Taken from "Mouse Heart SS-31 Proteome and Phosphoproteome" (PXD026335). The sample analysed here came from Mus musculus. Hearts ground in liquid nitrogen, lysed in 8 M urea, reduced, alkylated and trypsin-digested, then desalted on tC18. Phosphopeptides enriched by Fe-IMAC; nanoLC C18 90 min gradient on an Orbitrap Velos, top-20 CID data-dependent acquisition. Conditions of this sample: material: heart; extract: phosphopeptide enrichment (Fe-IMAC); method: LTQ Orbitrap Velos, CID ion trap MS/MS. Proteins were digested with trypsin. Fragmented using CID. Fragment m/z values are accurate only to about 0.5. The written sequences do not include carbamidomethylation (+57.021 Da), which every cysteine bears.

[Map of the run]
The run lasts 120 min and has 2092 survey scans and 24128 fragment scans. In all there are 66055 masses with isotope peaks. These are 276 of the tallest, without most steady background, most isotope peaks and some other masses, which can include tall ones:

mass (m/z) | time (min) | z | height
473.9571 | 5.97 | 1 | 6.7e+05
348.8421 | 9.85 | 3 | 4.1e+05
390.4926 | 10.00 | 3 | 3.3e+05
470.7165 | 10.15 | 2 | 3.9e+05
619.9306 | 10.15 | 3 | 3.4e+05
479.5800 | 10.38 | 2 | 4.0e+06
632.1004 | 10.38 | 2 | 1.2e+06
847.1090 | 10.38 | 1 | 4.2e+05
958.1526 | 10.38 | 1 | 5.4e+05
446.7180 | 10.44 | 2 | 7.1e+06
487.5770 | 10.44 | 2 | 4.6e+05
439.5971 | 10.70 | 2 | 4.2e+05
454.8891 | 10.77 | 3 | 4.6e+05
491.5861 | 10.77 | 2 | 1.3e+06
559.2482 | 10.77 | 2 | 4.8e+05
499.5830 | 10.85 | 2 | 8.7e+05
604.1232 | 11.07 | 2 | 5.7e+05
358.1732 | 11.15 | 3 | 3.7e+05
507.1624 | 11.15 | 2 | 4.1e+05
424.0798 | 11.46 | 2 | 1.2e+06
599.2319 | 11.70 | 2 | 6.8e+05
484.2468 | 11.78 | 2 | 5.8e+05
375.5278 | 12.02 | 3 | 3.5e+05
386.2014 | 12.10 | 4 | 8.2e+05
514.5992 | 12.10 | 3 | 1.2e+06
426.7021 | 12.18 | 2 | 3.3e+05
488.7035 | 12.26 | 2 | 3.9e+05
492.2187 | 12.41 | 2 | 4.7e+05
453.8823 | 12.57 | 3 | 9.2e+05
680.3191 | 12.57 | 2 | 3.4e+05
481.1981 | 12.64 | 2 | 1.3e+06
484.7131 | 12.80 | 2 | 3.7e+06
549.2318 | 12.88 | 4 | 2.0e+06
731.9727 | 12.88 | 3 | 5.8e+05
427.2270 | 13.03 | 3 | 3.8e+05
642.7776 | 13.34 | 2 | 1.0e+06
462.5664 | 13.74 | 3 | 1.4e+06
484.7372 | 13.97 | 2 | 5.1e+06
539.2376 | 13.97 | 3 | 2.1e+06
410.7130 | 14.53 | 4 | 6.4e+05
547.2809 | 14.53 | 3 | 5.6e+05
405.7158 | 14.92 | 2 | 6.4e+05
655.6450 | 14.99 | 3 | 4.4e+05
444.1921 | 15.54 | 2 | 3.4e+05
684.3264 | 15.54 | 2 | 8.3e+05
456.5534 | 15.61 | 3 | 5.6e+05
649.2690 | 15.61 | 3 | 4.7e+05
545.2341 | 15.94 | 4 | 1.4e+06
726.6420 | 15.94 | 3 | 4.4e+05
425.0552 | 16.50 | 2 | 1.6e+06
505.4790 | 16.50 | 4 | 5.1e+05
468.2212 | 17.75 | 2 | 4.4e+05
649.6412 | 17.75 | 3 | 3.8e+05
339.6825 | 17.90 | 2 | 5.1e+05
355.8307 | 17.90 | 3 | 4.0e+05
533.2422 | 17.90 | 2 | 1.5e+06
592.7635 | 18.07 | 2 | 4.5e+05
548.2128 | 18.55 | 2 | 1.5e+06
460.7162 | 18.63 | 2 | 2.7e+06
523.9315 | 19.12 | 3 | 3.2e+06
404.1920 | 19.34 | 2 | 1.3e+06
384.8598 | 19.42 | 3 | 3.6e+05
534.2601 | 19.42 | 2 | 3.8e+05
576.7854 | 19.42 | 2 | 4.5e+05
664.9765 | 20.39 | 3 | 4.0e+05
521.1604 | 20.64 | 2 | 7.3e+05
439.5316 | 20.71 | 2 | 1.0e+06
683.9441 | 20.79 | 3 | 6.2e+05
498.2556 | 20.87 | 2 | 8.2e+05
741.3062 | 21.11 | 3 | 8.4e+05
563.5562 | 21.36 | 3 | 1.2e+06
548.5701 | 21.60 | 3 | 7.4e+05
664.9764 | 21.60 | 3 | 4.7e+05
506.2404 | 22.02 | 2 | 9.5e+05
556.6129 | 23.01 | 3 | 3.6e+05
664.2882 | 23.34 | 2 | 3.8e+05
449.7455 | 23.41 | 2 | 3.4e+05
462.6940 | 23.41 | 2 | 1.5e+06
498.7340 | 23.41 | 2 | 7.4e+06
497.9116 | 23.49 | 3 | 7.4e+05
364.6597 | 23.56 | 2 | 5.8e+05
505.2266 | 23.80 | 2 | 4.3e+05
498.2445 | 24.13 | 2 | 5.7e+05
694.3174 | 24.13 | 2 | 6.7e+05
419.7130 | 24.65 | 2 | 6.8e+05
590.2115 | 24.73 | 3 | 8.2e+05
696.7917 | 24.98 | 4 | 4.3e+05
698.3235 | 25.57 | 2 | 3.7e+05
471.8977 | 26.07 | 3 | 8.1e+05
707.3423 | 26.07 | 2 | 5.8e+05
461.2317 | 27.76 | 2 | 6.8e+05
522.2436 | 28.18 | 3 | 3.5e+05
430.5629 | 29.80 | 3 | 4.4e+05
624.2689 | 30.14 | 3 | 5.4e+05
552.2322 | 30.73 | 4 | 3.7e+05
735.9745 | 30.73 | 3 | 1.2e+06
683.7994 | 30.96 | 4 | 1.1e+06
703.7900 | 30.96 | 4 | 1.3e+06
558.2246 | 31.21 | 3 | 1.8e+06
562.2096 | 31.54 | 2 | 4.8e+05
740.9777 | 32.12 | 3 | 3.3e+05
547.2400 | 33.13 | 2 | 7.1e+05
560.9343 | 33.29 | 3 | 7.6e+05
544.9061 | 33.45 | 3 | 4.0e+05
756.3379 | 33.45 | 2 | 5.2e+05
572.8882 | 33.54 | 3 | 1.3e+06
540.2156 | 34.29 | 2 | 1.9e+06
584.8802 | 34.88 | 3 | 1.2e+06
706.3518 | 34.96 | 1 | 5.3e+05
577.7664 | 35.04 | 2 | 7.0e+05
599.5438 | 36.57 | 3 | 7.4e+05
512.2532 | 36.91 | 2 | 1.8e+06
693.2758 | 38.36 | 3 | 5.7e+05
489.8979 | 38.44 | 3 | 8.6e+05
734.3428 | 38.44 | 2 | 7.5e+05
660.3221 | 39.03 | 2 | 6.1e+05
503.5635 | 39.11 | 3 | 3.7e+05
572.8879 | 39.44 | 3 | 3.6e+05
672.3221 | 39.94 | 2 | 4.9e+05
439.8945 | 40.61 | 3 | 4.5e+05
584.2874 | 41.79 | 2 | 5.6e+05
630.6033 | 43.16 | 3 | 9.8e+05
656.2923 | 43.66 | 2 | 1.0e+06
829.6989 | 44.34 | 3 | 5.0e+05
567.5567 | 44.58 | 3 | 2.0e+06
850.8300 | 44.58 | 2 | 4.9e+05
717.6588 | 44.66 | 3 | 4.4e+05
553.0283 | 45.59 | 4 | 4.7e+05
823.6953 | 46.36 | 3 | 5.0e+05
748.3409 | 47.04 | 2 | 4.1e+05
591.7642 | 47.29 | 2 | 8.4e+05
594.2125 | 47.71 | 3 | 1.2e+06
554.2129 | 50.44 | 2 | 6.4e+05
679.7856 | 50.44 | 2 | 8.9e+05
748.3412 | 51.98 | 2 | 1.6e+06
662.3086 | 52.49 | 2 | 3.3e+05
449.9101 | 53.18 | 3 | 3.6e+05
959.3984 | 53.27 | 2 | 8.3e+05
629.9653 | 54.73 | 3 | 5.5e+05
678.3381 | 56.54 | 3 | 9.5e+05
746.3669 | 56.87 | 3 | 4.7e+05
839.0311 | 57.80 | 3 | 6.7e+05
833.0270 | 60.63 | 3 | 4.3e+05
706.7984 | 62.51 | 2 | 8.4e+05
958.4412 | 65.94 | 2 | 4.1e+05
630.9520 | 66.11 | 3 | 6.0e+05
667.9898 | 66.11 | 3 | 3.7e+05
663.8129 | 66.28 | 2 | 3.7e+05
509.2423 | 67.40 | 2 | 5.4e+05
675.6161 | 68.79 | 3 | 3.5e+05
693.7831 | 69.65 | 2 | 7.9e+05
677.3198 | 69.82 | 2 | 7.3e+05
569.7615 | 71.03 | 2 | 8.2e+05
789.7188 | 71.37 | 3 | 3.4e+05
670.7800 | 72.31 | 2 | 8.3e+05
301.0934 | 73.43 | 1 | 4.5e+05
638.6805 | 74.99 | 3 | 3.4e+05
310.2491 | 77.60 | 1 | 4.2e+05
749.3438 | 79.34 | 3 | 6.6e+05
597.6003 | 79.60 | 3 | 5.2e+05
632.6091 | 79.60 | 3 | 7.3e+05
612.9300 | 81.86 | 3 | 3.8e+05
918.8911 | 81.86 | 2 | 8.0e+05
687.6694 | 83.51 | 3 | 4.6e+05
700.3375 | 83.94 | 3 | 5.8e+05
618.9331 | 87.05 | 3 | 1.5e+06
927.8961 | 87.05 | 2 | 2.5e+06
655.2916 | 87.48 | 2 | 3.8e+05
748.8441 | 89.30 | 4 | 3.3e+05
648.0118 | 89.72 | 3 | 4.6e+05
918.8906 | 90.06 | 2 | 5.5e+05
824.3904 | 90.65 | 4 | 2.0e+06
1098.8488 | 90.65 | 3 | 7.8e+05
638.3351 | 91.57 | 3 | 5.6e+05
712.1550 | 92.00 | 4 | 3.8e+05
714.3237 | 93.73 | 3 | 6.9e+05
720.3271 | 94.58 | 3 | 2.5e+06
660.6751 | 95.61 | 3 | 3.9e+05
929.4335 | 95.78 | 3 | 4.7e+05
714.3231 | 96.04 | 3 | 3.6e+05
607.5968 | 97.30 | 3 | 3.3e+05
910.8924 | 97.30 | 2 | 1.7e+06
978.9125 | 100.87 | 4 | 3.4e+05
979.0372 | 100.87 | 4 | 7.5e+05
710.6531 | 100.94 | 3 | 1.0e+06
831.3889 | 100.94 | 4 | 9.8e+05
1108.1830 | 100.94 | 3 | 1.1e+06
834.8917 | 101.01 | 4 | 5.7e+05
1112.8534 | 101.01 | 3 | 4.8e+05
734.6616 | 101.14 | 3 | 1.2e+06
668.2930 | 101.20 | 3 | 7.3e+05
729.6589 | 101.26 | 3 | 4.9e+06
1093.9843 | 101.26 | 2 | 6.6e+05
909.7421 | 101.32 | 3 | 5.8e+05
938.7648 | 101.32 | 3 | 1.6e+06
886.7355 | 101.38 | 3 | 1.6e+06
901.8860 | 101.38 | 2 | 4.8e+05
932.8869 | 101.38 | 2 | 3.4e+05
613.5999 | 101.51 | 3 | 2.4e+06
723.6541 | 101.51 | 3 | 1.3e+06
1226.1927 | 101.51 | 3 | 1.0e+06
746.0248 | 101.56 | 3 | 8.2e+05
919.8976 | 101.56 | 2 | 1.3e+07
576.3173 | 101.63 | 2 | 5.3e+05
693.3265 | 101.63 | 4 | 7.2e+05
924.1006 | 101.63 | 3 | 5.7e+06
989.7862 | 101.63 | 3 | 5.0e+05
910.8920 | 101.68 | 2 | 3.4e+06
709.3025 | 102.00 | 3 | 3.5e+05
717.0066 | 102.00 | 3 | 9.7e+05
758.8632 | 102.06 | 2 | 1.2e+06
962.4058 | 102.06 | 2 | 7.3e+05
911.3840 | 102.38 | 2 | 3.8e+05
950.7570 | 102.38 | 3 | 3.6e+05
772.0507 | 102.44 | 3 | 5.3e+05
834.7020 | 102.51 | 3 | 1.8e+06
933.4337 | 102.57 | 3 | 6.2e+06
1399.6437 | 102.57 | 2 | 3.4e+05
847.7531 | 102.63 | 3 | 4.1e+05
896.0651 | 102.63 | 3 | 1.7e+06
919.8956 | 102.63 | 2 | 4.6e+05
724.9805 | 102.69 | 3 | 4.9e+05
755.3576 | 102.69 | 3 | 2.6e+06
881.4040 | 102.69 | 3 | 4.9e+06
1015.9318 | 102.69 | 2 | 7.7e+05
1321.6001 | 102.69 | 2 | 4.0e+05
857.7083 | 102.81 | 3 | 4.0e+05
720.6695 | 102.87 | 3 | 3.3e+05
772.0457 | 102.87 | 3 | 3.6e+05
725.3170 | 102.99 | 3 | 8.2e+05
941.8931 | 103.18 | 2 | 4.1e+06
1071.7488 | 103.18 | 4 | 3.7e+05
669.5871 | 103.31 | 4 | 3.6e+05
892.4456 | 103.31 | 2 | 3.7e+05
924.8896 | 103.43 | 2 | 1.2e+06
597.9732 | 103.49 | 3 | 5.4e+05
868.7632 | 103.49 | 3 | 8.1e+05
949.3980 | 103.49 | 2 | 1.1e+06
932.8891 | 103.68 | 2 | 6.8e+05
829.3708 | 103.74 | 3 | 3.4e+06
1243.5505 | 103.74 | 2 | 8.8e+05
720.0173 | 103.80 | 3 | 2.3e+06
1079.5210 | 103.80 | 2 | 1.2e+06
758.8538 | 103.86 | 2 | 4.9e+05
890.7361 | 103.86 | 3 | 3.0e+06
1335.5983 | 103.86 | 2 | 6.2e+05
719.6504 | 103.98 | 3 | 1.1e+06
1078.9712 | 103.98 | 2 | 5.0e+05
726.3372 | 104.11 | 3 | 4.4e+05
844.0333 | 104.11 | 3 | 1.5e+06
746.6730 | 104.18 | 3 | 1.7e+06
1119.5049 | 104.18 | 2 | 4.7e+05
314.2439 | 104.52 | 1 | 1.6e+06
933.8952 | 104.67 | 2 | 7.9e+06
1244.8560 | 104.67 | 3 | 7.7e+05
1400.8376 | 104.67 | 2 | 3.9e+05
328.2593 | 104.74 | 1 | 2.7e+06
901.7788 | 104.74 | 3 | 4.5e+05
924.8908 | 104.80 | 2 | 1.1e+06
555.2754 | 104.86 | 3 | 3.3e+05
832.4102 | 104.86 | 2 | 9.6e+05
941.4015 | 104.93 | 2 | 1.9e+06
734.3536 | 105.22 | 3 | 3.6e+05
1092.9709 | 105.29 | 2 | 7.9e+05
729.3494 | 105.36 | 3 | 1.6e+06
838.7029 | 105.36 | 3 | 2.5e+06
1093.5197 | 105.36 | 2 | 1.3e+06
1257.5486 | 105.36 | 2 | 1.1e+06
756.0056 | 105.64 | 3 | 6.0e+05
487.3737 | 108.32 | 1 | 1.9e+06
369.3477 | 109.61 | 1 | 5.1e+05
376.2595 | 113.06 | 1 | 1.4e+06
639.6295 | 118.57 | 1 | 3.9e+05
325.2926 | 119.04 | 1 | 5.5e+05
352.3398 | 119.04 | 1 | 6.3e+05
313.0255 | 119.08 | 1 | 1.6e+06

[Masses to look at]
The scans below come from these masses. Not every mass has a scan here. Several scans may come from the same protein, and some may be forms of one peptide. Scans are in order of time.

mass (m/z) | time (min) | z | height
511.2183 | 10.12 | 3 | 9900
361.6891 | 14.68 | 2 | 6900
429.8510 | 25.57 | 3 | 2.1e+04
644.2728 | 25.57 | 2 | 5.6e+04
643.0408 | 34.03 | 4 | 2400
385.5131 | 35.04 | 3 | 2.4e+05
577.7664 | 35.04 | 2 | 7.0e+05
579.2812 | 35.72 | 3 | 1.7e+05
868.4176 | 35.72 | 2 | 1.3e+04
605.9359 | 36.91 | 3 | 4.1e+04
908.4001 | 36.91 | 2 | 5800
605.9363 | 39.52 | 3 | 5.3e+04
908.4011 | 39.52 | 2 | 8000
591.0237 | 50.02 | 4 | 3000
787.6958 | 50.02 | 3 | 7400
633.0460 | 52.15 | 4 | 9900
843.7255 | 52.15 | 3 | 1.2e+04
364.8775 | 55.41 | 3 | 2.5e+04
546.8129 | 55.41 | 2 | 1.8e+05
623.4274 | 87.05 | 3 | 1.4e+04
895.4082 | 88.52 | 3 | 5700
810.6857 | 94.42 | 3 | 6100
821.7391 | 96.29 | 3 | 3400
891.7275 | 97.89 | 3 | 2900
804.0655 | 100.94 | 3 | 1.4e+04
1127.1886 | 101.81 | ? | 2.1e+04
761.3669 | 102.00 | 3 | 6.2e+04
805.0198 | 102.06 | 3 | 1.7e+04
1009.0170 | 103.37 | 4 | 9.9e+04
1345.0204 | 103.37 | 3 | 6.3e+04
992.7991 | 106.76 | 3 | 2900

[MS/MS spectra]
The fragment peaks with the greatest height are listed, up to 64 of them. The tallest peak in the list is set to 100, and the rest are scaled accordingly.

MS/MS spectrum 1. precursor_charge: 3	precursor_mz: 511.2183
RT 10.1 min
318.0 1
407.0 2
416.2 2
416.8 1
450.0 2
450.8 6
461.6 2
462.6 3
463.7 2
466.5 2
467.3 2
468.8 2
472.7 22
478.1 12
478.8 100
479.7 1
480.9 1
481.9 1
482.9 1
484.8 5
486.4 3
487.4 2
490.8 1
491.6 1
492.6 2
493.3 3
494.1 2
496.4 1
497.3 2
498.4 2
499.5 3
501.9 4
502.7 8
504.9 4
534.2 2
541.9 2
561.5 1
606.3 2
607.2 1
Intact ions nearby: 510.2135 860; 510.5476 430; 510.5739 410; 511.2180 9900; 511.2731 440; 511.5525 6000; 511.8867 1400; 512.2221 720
Peaks accounted for:
541.9	y9++
450.8	b9-H3PO4++
478.8	precursor-H3PO4+++
Proposed peptide: (pyro)-QGSGHRPQS(ph)SQGSR (90%); else (pyro)-QGSGHRPQSS(ph)QGSR (5%)
The fragments leave the site open.

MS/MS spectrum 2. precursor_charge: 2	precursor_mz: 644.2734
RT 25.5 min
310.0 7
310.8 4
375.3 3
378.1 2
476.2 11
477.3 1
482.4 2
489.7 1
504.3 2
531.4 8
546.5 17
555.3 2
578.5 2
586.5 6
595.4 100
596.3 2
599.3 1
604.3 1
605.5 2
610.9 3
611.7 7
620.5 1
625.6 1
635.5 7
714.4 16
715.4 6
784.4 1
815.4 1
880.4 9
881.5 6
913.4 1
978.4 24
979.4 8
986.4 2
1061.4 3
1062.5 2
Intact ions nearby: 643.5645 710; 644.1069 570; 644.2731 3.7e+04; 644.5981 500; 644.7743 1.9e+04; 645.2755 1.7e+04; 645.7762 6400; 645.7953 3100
Peaks accounted for:
375.3	y3
504.3	y4
714.4	y6
978.4	y8
310.0	b2
784.4	b6
913.4	b7
880.4	y8-H3PO4
1061.4	y9-H3PO4
531.4	y9-H3PO4++
476.2	b4-H3PO4
815.4	b7-H3PO4
595.4	precursor-H3PO4++
635.5	precursor-H2O++
477.3	b4-H3PO4 isotope
715.4	y6 isotope
979.4	y8 isotope
1062.5	y9-H3PO4 isotope
Proposed peptide: KT(ph)PS(ph)PIEAER (99%)

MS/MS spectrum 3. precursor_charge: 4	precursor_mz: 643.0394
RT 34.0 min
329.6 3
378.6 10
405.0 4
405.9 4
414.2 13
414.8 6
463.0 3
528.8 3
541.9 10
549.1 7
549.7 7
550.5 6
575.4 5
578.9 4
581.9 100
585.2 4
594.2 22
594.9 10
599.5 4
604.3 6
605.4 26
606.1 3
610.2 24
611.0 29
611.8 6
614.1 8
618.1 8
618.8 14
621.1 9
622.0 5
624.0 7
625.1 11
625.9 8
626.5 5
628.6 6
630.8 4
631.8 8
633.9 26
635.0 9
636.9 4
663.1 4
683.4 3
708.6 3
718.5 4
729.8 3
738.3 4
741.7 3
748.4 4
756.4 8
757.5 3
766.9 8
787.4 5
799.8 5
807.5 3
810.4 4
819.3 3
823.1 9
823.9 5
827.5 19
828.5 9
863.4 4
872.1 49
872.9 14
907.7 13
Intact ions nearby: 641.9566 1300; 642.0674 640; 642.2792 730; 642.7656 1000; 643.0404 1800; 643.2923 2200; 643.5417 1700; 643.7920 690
Peaks accounted for:
872.1	y16++
581.9	y16+++
907.7	y17++
605.4	y17+++
756.4	b7
378.6	b7++
827.5	b8
414.2	b8++
610.2	b6-NH3
625.9	b13-H3PO4++
618.8	precursor-H3PO4++++
757.5	b7 isotope
828.5	b8 isotope
Proposed peptide: TARPNSEAPLS(ph)GSEDADDSNKLSK (55%); else TARPNSEAPLSGS(ph)EDADDSNKLSK (20%); else TARPNSEAPLSGSEDADDSNKLS(ph)K (5%); else TARPNSEAPLSGSEDADDS(ph)NKLSK (5%)
The fragments leave the site open.

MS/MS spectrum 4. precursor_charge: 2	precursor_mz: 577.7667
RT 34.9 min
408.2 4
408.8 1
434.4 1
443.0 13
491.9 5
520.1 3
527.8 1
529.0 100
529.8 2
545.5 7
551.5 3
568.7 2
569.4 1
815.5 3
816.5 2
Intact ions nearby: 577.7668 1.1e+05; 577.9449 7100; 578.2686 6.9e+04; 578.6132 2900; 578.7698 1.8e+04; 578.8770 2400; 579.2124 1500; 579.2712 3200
Peaks accounted for:
815.5	y7
408.2	y7++
491.9	y8++
443.0	y8-H3PO4++
529.0	precursor-H3PO4++
568.7	precursor-H2O++
816.5	y7 isotope
Proposed peptide: TAS(ph)PHFTVSK (90%)

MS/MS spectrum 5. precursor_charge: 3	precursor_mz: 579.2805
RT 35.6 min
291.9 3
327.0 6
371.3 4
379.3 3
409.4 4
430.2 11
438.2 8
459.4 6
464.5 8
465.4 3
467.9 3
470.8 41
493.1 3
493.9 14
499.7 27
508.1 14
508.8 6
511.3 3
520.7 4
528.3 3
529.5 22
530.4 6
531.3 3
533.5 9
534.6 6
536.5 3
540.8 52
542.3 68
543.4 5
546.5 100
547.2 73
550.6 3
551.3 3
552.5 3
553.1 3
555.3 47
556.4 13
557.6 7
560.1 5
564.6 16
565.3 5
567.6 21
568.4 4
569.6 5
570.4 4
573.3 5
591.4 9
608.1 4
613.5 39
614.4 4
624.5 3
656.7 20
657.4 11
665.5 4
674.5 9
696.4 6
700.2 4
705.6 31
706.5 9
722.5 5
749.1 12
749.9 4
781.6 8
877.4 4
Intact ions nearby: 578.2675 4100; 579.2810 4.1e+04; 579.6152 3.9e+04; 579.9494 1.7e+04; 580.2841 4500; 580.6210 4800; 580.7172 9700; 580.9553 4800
Peaks accounted for:
371.3	y3
555.3	y5
722.5	y6
613.5	y10++
705.6	y12++
470.8	y12+++
749.1	y13++
327.0	b3
511.3	b5
877.4	b8
591.4	b10++
781.6	b14++
624.5	y6-H3PO4
674.5	b12-H2O++
430.2	y7++ or b8-H2O++
438.2	y11+++ or y12-H3PO4+++
508.1	b9++ or y8++
542.3	b10-H3PO4++ or y14+++
564.6	y10-H3PO4++ or y9++
656.7	y12-H3PO4++ or y11++
546.5	precursor-H3PO4+++
556.4	y5 isotope
Proposed peptide: (pyro)-QQSPSPIRHS(ph)PSPVR (98%)

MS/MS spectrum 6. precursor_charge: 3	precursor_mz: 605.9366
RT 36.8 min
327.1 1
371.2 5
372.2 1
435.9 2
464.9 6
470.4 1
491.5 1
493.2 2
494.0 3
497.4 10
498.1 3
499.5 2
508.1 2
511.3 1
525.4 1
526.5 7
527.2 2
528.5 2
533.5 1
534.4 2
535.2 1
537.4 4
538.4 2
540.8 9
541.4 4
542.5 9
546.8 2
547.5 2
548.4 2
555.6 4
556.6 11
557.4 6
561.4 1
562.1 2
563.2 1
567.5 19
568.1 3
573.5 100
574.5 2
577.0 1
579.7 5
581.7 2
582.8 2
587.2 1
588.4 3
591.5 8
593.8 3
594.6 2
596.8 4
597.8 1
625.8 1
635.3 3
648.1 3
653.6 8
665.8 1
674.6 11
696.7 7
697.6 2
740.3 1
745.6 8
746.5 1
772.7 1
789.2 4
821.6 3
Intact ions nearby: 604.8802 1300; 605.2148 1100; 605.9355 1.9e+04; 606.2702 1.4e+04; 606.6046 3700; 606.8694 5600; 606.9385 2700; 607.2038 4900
Compared with scan 5, this peptide measures about 79.97 Da heavier. Shared peaks include that scan's b10++ and y3. Shifted by that mass, divided by the ion's charge: that scan's y5 to 635.3, y10++ to 653.6, y12++ to 745.6, y12+++ to 497.4.
Peaks accounted for:
371.2	y3
635.3	y5
653.6	y10++
745.6	y12++
497.4	y12+++
591.5	b10++
537.4	y5-H3PO4
542.5	b10-H3PO4++
674.6	b12-H3PO4++
573.5	precursor-H3PO4+++
372.2	y3 isotope
538.4	y5-H3PO4 isotope
Proposed peptide: (pyro)-QQSPSPIRHS(ph)PS(ph)PVR (98%)

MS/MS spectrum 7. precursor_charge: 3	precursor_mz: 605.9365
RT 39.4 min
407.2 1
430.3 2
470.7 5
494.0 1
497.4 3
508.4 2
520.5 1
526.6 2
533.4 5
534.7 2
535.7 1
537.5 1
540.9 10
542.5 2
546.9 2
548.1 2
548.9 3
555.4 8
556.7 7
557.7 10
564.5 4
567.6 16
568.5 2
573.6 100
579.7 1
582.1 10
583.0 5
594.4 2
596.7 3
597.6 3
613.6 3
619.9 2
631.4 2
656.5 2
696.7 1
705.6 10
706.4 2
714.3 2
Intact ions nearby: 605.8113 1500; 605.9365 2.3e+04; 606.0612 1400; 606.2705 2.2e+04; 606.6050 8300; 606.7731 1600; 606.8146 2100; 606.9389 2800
Peaks accounted for:
555.4	y5
508.4	y8++
705.6	y12++
582.1	b10-H3PO4++
573.6	precursor-H3PO4+++
Proposed peptide: (pyro)-QQS(ph)PSPIRHS(ph)PSPVR (45%); else (pyro)-QQS(ph)PS(ph)PIRHSPSPVR (30%); else (pyro)-QQSPS(ph)PIRHS(ph)PSPVR (15%); else (pyro)-QQS(ph)PSPIRHSPS(ph)PVR (5%)
The fragments leave the site open.

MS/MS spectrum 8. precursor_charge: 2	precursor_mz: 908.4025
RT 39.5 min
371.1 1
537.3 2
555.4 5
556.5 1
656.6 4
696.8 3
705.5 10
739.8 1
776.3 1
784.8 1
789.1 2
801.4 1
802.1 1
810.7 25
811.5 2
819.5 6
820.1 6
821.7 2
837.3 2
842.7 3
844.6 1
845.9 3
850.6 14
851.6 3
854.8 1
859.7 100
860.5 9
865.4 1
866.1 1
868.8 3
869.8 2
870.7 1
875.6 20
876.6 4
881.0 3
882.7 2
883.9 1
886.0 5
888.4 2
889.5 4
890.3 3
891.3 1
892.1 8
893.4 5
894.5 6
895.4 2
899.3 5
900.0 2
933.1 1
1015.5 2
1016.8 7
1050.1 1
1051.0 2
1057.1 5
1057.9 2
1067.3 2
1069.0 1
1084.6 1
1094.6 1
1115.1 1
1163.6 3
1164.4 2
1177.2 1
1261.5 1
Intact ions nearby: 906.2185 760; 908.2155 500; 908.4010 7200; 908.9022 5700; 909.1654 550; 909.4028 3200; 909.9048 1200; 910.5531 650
Peaks accounted for:
555.4	y5
705.5	y12++
537.3	y5-H2O
1163.6	b10-H3PO4
859.7	precursor-H3PO4++
556.5	y5 isotope
1164.4	b10-H3PO4 isotope
Proposed peptide: (pyro)-QQS(ph)PSPIRHS(ph)PSPVR (65%); else (pyro)-QQSPS(ph)PIRHS(ph)PSPVR (30%)
The fragments leave the site open.

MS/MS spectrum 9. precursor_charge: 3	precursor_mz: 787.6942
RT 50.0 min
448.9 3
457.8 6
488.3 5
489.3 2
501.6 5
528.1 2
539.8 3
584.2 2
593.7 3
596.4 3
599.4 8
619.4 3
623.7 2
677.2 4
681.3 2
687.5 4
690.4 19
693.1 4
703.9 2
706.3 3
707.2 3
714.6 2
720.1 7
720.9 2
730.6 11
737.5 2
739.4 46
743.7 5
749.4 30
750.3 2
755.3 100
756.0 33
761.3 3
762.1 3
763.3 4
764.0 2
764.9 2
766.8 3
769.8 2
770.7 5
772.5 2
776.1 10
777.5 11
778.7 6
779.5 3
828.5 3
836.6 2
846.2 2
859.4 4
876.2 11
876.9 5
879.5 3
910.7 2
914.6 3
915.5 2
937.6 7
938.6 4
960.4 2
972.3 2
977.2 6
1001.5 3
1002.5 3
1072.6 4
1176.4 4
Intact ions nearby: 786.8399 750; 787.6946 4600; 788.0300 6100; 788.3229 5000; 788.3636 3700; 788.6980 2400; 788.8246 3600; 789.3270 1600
Peaks accounted for:
488.3	y4
690.4	y6
777.5	y7
914.6	y8
1001.5	y9
1072.6	y10
876.2	y16++
1176.4	b10
539.8	b10-H3PO4++
596.4	b11-H3PO4++
755.3	precursor-H3PO4+++
489.3	y4 isotope
Proposed peptide: GEQES(ph)PKNPEIASHSSDSLLR (99%)

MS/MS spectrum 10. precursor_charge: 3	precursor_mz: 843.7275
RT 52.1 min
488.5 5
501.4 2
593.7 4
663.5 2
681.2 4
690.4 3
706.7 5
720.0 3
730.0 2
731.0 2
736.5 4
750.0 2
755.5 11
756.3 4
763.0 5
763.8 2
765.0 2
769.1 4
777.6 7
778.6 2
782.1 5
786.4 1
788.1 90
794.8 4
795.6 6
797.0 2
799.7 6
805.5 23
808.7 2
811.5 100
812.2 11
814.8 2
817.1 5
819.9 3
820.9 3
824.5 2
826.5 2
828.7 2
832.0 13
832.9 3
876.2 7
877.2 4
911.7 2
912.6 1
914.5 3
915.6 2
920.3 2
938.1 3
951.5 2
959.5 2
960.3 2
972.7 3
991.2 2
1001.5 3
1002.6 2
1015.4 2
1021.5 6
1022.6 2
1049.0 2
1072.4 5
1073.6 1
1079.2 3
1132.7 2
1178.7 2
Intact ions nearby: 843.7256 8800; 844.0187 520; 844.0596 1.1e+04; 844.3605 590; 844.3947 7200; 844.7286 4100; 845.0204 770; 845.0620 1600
Compared with scan 9, this peptide measures about 168.10 Da heavier. Recurring here: that scan's y4, y6, y7, y8 and y9.
Peaks accounted for:
488.5	y4
690.4	y6
777.6	y7
914.5	y8
1001.5	y9
788.1	y21+++
1021.5	b19++
681.2	b7-H3PO4
972.7	b19-H3PO4++
811.5	precursor-H3PO4+++
778.6	y7 isotope
1002.6	y9 isotope
Proposed peptide: APGEQES(ph)PKNPEIASHSSDSLLR (99%)

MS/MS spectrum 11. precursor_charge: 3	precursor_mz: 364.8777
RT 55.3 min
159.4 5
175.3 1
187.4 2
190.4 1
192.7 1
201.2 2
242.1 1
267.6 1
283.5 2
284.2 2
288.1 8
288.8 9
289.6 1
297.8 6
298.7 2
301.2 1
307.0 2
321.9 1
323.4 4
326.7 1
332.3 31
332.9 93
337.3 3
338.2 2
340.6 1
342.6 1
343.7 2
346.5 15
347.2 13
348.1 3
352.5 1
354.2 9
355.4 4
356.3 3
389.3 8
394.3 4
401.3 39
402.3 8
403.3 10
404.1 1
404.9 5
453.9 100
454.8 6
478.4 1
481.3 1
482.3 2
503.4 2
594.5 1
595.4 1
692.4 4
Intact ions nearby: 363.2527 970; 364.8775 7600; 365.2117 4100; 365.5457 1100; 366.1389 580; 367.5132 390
Peaks accounted for:
288.1	y2
401.3	y3
453.9	y7++
503.4	y8++
482.3	b4
692.4	b6
346.5	b6++
403.3	b7++
404.9	y7-H3PO4++
481.3	b5-H3PO4
354.2	b7-H3PO4++
332.3	precursor-H3PO4+++
402.3	y3 isotope
Proposed peptide: SVKS(ph)PLLIR (99%)

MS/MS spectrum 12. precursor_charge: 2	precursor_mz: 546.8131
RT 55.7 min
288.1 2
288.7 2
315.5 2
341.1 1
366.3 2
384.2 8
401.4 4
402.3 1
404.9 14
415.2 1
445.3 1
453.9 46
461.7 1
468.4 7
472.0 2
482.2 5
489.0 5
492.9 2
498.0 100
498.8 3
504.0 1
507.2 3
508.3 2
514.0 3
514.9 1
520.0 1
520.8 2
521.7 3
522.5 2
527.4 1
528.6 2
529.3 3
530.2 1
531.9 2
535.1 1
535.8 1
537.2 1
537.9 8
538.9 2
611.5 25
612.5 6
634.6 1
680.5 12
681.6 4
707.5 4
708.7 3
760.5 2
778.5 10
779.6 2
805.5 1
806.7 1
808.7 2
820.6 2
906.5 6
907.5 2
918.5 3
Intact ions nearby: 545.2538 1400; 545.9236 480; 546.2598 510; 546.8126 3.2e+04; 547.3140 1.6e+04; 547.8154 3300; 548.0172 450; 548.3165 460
Same neutral mass as scan 11, at another charge and at about the same time. The peaks in common include that scan's b4, y3 and y7++.
Peaks accounted for:
401.4	y3
611.5	y5
778.5	y6
906.5	y7
453.9	y7++
482.2	b4
918.5	b8
680.5	y6-H3PO4
760.5	y6-H2O
808.7	y7-H3PO4
404.9	y7-H3PO4++
384.2	b4-H3PO4
707.5	b7-H3PO4
820.6	b8-H3PO4
498.0	precursor-H3PO4++
537.9	precursor-H2O++
402.3	y3 isotope
612.5	y5 isotope
681.6	y6-H3PO4 isotope
779.6	y6 isotope
Proposed peptide: SVKS(ph)PLLIR (99%)

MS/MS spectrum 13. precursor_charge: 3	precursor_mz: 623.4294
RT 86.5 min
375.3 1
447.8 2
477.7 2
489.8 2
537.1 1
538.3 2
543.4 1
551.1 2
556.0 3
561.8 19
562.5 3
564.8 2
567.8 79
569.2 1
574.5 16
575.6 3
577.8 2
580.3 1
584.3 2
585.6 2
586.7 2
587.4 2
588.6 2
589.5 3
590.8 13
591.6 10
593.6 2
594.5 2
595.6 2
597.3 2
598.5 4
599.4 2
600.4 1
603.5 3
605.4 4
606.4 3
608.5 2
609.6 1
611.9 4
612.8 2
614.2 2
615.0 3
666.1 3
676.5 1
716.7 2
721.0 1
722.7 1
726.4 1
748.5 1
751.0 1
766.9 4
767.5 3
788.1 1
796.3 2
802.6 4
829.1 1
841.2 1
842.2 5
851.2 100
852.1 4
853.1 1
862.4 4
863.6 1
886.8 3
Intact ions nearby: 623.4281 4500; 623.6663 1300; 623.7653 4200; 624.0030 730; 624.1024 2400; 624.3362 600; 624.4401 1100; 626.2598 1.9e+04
Peaks accounted for: no ion series assigned
Proposed peptide: no reliable match

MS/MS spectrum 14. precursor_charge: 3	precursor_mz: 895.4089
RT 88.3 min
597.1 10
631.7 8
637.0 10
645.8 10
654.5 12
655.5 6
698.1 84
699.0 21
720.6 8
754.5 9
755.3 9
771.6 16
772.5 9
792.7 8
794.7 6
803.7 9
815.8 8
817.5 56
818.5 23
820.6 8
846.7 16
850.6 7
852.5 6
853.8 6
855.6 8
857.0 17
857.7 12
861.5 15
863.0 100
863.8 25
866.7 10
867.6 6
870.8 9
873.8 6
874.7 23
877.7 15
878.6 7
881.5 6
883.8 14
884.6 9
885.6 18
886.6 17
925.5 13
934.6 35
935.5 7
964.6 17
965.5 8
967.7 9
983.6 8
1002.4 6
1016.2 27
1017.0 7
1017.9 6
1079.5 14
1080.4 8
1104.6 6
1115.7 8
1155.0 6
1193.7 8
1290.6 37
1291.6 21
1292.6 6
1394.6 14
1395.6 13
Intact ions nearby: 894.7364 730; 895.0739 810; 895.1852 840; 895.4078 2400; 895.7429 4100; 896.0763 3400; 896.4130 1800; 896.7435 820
Peaks accounted for:
720.6	y6
817.5	y7
964.6	y8
1079.5	y9
1394.6	y12
698.1	y12++
771.6	y13++
883.8	y15++
967.7	y16++
1016.2	y17++
654.5	b6
1290.6	b11
803.7	b14++
934.6	b16++
820.6	b8-H3PO4
597.1	b11-H3PO4++
637.0	b11-H2O++
754.5	b14-H3PO4++
885.6	b16-H3PO4++
925.5	b16-H2O++
645.8	b11++ or b12-H3PO4++
863.0	precursor-H3PO4+++
655.5	b6 isotope
818.5	y7 isotope
965.5	y8 isotope
1080.4	y9 isotope
1291.6	b11 isotope
1395.6	y12 isotope
Proposed peptide: VRAEPTPS(ph)PQFPFADM(ox)PPPDTYK (85%); else VRAEPT(ph)PSPQFPFADM(ox)PPPDTYK (10%)
The fragments leave the site open.

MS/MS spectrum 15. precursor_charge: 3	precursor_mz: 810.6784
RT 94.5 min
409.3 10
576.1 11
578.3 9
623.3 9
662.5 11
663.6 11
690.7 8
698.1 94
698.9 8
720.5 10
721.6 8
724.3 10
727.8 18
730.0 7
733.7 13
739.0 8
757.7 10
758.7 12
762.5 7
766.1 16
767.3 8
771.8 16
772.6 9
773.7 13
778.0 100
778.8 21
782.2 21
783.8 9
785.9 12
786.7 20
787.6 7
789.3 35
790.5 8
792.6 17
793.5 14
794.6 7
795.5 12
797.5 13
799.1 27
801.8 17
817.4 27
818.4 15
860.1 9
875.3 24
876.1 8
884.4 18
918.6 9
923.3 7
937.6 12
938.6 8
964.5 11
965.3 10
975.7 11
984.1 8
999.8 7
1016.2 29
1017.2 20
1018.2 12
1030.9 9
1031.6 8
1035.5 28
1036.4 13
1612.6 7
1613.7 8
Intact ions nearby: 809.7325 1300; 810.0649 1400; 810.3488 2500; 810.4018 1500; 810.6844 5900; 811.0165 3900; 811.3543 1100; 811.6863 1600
Compared with scan 14, the neutral mass is about 254.19 Da lighter. Recurring here: scan 14's y6, y7, y8, y12++ and y13++.
Peaks accounted for:
623.3	y5
720.5	y6
817.4	y7
409.3	y7++
964.5	y8
698.1	y12++
771.8	y13++
884.4	y15++
733.7	b13++
1613.7	b14
762.5	y13-H2O++
1035.5	b10-H3PO4
758.7	b14-H3PO4++
1612.6	b15-H3PO4
576.1	b5 or y10++
778.0	precursor-H3PO4+++
818.4	y7 isotope
Proposed peptide: AEPT(ph)PSPQ(deam)FPFADM(ox)PPPDTYK (65%); else AEPTPS(ph)PQFPFADM(ox)PPPDTYK as its M+1 isotope (15%); else another sequence or form (20%)

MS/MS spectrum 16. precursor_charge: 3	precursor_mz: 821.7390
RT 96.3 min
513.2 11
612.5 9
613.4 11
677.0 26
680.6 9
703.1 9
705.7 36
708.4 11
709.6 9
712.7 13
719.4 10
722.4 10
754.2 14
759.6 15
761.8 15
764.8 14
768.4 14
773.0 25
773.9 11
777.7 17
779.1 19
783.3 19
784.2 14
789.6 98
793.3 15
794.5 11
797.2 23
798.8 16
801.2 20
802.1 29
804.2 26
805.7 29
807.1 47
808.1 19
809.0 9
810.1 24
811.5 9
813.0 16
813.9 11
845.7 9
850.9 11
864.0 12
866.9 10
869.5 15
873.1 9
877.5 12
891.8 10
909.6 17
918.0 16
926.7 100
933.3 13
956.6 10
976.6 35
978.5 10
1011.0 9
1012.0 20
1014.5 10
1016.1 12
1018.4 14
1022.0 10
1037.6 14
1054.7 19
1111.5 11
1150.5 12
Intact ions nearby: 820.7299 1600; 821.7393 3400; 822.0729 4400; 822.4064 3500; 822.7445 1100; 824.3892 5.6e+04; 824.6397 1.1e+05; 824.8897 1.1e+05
Peaks accounted for:
759.6	y7
677.0	y12++
705.7	y13++
805.7	y15++
869.5	y17++
926.7	y18++
1012.0	y20++
612.5	b6
1054.7	b11
804.2	b17-H3PO4++
1037.6	y9-H2O or b11-NH3
Proposed peptide: AEQLAVNGASLGPSIS(ph)EPDLTSVK (55%); else AEQLAVNGASLGPS(ph)ISEPDLTSVK (30%); else another sequence or form (15%)
The fragments leave the site open.

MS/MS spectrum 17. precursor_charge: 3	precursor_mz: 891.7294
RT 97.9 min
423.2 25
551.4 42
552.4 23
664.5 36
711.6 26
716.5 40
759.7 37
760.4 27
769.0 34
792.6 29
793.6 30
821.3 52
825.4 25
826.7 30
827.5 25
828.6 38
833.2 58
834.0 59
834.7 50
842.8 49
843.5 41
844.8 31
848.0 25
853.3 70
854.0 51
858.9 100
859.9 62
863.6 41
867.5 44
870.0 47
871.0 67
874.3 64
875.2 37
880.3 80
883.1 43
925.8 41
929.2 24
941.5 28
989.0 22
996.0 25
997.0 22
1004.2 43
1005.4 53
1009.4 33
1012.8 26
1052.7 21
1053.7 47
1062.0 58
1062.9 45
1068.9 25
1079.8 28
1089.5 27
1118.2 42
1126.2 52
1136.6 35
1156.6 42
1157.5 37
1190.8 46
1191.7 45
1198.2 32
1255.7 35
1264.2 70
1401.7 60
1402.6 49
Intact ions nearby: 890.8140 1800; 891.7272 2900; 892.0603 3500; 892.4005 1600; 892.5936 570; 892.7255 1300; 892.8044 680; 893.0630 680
Peaks accounted for:
423.2	y3
551.4	y4
664.5	y5
792.6	y6
1136.6	y9
759.7	y12++
833.2	y13++
1009.4	b10
1156.6	b11
941.5	b17++
1005.4	b18++
1062.0	b19++
1126.2	b20++
1190.8	b21++
1264.2	b22++
760.4	b14-H2O++
1012.8	b19-H3PO4++
858.9	precursor-H3PO4+++
1157.5	b11 isotope
Proposed peptide: RAGAEGSS(ph)NVFSM(ox)FDQTQIQEFK (40%); else RAGAEGS(ph)SNVFSM(ox)FDQTQIQEFK (35%); else RAGAEGSSNVFS(ph)M(ox)FDQTQIQEFK (15%)
The fragments leave the site open.

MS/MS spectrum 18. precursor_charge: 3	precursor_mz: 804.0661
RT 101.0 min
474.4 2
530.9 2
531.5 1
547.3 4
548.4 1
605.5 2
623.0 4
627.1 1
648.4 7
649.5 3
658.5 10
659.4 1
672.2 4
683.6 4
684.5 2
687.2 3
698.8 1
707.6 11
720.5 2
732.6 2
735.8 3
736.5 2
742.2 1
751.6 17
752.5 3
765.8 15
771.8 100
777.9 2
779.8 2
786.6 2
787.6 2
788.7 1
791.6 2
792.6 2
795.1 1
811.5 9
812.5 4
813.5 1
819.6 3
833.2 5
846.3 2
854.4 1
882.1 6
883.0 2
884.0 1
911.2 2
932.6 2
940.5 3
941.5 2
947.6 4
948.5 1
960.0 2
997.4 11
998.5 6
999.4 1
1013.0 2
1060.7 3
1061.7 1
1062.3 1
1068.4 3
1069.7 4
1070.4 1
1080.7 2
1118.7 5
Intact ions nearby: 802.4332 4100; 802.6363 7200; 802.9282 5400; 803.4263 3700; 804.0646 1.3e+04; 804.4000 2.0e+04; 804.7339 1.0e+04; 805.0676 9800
Peaks accounted for:
547.3	y4
648.4	y5
811.5	y6
940.5	y7
997.4	y8
605.5	b5
720.5	b6
819.6	b7
947.6	b8
1060.7	b9
707.6	b12++
882.1	b15++
932.6	b16++
1118.7	b19++
683.6	y12-H3PO4++
623.0	b11-H3PO4++
658.5	b12-H3PO4++
687.2	b13-H3PO4++
751.6	b14-H3PO4++
833.2	b15-H3PO4++
1069.7	b19-H3PO4++
771.8	precursor-H3PO4+++
548.4	y4 isotope
649.5	y5 isotope
812.5	y6 isotope
948.5	b8 isotope
998.5	y8 isotope
1061.7	b9 isotope
Proposed peptide: KLHIIDVQLS(ph)DAGEYTCVLR (99%)

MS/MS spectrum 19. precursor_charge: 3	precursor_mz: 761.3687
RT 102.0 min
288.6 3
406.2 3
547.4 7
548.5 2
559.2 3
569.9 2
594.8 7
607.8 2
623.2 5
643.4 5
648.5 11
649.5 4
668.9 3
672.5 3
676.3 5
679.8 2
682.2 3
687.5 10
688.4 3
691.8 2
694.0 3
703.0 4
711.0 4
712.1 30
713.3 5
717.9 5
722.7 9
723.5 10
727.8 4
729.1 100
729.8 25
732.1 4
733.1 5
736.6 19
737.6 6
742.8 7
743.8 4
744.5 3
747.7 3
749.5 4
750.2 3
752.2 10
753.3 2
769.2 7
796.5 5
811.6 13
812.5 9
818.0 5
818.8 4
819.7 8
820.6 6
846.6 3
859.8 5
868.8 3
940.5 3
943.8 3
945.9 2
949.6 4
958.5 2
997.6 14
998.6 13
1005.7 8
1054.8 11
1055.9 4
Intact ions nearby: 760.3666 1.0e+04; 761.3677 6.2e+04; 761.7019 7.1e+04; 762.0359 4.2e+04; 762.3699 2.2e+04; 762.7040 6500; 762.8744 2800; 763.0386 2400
Relative to scan 18, this peptide measures about 128.09 Da lighter. Shared peaks include scan 18's y4, y5, y6 and y8. Moved by the same mass, divided by the ion's charge: that scan's b12++ to 643.4 (b11++ here), b15++ to 818.0 (b14++ here), b19++ to 1054.8 (b18++ here).
Peaks accounted for:
547.4	y4
648.5	y5
811.6	y6
997.6	y8
796.5	y13++
643.4	b11++
736.6	b13++
818.0	b14++
1054.8	b18++
723.5	y12-H2O++
687.5	b13-H3PO4++
769.2	b14-H3PO4++
1005.7	b18-H3PO4++
819.7	b7 or b15-H3PO4++
729.1	precursor-H3PO4+++
548.5	y4 isotope
649.5	y5 isotope
812.5	y6 isotope
Proposed peptide: LHIIDVQLS(ph)DAGEYTCVLR (99%)

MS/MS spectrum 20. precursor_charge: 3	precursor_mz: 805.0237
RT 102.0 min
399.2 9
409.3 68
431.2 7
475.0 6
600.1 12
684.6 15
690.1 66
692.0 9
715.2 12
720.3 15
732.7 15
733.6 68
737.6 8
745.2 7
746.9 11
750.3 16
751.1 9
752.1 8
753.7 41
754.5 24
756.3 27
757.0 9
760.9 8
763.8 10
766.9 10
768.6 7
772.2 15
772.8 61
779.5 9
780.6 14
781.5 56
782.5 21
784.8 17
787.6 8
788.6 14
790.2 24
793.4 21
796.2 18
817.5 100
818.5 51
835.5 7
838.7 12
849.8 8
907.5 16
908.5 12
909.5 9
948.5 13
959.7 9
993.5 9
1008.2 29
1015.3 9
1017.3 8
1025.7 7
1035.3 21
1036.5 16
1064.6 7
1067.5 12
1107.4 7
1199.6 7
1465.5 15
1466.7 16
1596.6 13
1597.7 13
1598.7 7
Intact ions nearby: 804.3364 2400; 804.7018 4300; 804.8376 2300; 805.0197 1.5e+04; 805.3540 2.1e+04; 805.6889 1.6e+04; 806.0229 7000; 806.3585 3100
Peaks accounted for:
720.3	y6
817.5	y7
409.3	y7++
948.5	y8
475.0	y8++
690.1	y12++
763.8	y13++
959.7	y16++
1008.2	y17++
1107.4	y19++
399.2	b4
1035.3	b9
1465.5	b13
733.6	b13++
1596.6	b14
1017.3	b9-H2O
684.6	b13-H3PO4++
750.3	b14-H3PO4++
772.8	precursor-H3PO4+++
818.5	y7 isotope
1036.5	b9 isotope
1466.7	b13 isotope
1597.7	b14 isotope
Proposed peptide: AEPTPS(ph)PQFPFADMPPPDTYK (85%); else another sequence or form (15%)

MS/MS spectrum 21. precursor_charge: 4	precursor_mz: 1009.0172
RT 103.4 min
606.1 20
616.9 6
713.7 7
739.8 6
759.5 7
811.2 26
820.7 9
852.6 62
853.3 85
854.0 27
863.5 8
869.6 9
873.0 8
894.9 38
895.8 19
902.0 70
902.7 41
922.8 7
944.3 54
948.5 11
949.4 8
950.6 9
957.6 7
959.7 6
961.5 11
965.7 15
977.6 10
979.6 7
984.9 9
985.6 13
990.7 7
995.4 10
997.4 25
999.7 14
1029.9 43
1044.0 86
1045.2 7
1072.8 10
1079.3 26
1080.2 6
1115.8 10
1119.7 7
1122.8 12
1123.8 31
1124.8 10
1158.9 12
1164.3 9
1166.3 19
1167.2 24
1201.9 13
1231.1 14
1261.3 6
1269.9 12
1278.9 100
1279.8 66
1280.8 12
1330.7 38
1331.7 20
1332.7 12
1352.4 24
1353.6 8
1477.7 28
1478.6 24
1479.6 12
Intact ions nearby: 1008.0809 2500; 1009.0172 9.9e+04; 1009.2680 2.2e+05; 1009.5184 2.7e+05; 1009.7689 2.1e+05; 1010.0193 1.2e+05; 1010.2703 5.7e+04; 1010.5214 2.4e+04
Peaks accounted for:
759.5	y7
985.6	y9
606.1	y11++
811.2	y15++
944.3	y17++
1044.0	y19++
1079.3	y20++
1122.8	y21++
1166.3	y22++
1201.9	y23++
820.7	y24+++
1278.9	y25++
853.3	y25+++
1352.4	y26++
902.0	y26+++
948.5	b8
1330.7	b12
1477.7	b13
1123.8	b22++
965.7	b19-H2O++
984.9	precursor-H3PO4++++
949.4	b8 isotope
1331.7	b12 isotope
1478.6	b13 isotope
Proposed peptide: EATLQFEEPEGVFPGASSAAQVS(ph)PVTIKPLITLTAEPK (80%); else EATLQFEEPEGVFPGASSAAQVSPVT(ph)IKPLITLTAEPK (5%); else another sequence or form (15%)
The fragments leave the site open.

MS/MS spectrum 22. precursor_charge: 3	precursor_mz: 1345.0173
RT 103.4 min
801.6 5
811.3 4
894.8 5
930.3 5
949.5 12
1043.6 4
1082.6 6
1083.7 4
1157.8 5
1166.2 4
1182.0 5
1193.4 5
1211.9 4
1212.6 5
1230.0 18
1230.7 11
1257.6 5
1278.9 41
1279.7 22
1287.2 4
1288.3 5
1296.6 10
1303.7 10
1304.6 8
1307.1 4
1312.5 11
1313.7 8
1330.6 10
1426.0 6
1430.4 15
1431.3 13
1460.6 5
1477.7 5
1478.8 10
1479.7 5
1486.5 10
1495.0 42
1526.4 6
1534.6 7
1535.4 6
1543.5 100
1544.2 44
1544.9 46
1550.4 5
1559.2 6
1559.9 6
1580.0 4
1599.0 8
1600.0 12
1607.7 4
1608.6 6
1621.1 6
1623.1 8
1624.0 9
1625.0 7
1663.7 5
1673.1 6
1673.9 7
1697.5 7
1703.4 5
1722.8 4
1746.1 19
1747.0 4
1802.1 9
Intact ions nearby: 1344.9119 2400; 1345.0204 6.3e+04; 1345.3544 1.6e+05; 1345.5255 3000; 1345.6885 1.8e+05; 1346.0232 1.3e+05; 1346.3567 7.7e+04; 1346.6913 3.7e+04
Peaks accounted for:
1082.6	y10
1621.1	y15
1043.6	y19++
1166.2	y22++
1278.9	y25++
1430.4	y28++
1495.0	y29++
1543.5	y30++
1746.1	y33++
1330.6	b12
1477.7	b13
1303.7	y26-H3PO4++
1599.0	y31-H2O++
1460.6	b13-NH3
1230.0	y25-H3PO4++ or y24++
1083.7	y10 isotope
Proposed peptide: EATLQFEEPEGVFPGASSAAQVS(ph)PVTIKPLITLTAEPK (85%); else another sequence or form (15%)

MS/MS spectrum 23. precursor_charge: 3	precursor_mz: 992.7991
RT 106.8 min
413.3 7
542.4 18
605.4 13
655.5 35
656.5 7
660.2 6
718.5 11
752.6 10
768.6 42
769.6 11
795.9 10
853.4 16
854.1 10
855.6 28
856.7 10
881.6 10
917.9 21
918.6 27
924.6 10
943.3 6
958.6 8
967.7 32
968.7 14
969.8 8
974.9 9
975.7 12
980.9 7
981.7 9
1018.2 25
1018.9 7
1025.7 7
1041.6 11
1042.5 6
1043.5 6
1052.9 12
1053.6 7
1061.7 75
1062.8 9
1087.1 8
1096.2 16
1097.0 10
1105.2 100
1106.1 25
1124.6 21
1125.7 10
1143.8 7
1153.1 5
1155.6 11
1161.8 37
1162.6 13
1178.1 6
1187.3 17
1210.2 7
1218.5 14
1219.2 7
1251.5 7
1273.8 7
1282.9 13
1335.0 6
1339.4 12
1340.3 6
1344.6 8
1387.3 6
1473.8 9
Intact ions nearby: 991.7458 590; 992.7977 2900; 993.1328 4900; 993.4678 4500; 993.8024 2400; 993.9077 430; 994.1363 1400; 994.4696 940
Peaks accounted for:
605.4	y6
718.5	y7
881.6	y8
1041.6	y9
1155.6	y10
752.6	y13++
795.9	y14++
853.4	y15++
917.9	y16++
967.7	y17++
1018.2	y18++
1061.7	y19++
1105.2	y20++
1161.8	y21++
1218.5	y22++
1282.9	y23++
1339.4	y24++
413.3	b4
542.4	b5
655.5	b6
768.6	b7
855.6	b8
1043.5	b10
1473.8	b14
958.6	y17-H2O++
1096.2	y20-H2O++
1273.8	y23-H2O++
924.6	b9-H2O
1025.7	b10-H2O
1124.6	b11-H2O
656.5	b6 isotope
769.6	b7 isotope
856.7	b8 isotope
1042.5	y9 isotope
1125.7	b11-H2O isotope
Proposed peptide: (fo)-SAILEILSSTVEDSGQYNCYIENASGK (90%)

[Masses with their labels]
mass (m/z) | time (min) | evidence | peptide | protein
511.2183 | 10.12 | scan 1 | (pyro)-QGSGHRPQS(ph)SQGSR (site uncertain) | CEFIP
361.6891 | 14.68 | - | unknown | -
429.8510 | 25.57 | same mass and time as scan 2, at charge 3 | KT(ph)PS(ph)PIEAER | Ttn
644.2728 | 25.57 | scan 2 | KT(ph)PS(ph)PIEAER | Ttn
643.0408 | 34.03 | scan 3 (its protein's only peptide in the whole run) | TARPNSEAPLS(ph)GSEDADDSNKLSK (site uncertain) | Eif5b (rests on one peptide)
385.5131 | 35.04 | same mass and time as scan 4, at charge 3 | TAS(ph)PHFTVSK | Ttn
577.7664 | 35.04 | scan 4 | TAS(ph)PHFTVSK | Ttn
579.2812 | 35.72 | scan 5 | (pyro)-QQSPSPIRHS(ph)PSPVR | Ttn
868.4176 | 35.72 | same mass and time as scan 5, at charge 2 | (pyro)-QQSPSPIRHS(ph)PSPVR | Ttn
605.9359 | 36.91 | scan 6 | (pyro)-QQSPSPIRHS(ph)PS(ph)PVR | Ttn
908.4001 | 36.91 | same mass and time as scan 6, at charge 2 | (pyro)-QQSPSPIRHS(ph)PS(ph)PVR | Ttn
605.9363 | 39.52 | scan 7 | (pyro)-QQS(ph)PSPIRHS(ph)PSPVR (site uncertain) | Ttn
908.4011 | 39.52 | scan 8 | (pyro)-QQS(ph)PSPIRHS(ph)PSPVR (site uncertain) | Ttn
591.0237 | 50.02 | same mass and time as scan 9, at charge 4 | GEQES(ph)PKNPEIASHSSDSLLR | CEFIP
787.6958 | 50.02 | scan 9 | GEQES(ph)PKNPEIASHSSDSLLR | CEFIP
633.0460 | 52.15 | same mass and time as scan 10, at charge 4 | APGEQES(ph)PKNPEIASHSSDSLLR | CEFIP
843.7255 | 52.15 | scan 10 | APGEQES(ph)PKNPEIASHSSDSLLR | CEFIP
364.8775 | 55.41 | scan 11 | SVKS(ph)PLLIR | Ttn
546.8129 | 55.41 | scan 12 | SVKS(ph)PLLIR | Ttn
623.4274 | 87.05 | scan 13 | unknown | -
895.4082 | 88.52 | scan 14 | VRAEPTPS(ph)PQFPFADM(ox)PPPDTYK (site uncertain) | Ttn
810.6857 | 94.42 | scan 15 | AEPT(ph)PSPQ(deam)FPFADM(ox)PPPDTYK (uncertain) | Ttn, if the peptide is right
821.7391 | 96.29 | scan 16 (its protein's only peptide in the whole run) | AEQLAVNGASLGPSIS(ph)EPDLTSVK (site uncertain) | Ptpn14 (rests on one peptide)
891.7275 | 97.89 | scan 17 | RAGAEGSS(ph)NVFSM(ox)FDQTQIQEFK (site uncertain) | Myl11
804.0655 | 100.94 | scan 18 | KLHIIDVQLS(ph)DAGEYTCVLR | Ttn
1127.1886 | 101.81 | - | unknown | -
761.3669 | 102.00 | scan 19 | LHIIDVQLS(ph)DAGEYTCVLR | Ttn
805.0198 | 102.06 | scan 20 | AEPTPS(ph)PQFPFADMPPPDTYK | Ttn
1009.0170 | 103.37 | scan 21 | EATLQFEEPEGVFPGASSAAQVS(ph)PVTIKPLITLTAEPK (site uncertain) | Ttn
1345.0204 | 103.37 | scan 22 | EATLQFEEPEGVFPGASSAAQVS(ph)PVTIKPLITLTAEPK | Ttn
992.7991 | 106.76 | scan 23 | (fo)-SAILEILSSTVEDSGQYNCYIENASGK | Ttn

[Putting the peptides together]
- Scans 1, 9 and 10: 3 peptides of Cardiac-enriched FHL2-interacting protein (CEFIP, D3Z1D3). These scans cover residues 215-237 and 1345-1358 of its 1412 residues.
- Scans 2, 4, 5, 6, 7, 8, 11, 12, 14, 18, 19, 20, 21, 22 and 23: 10 peptides of Titin (Ttn, A2ASS6). These scans cover residues 279-293, 319-327, 812-821, 872-894, 3848-3885, 8810-8836, 12868-12877 and 12963-12982 of its 35213 residues. Scan 15 may belong here too.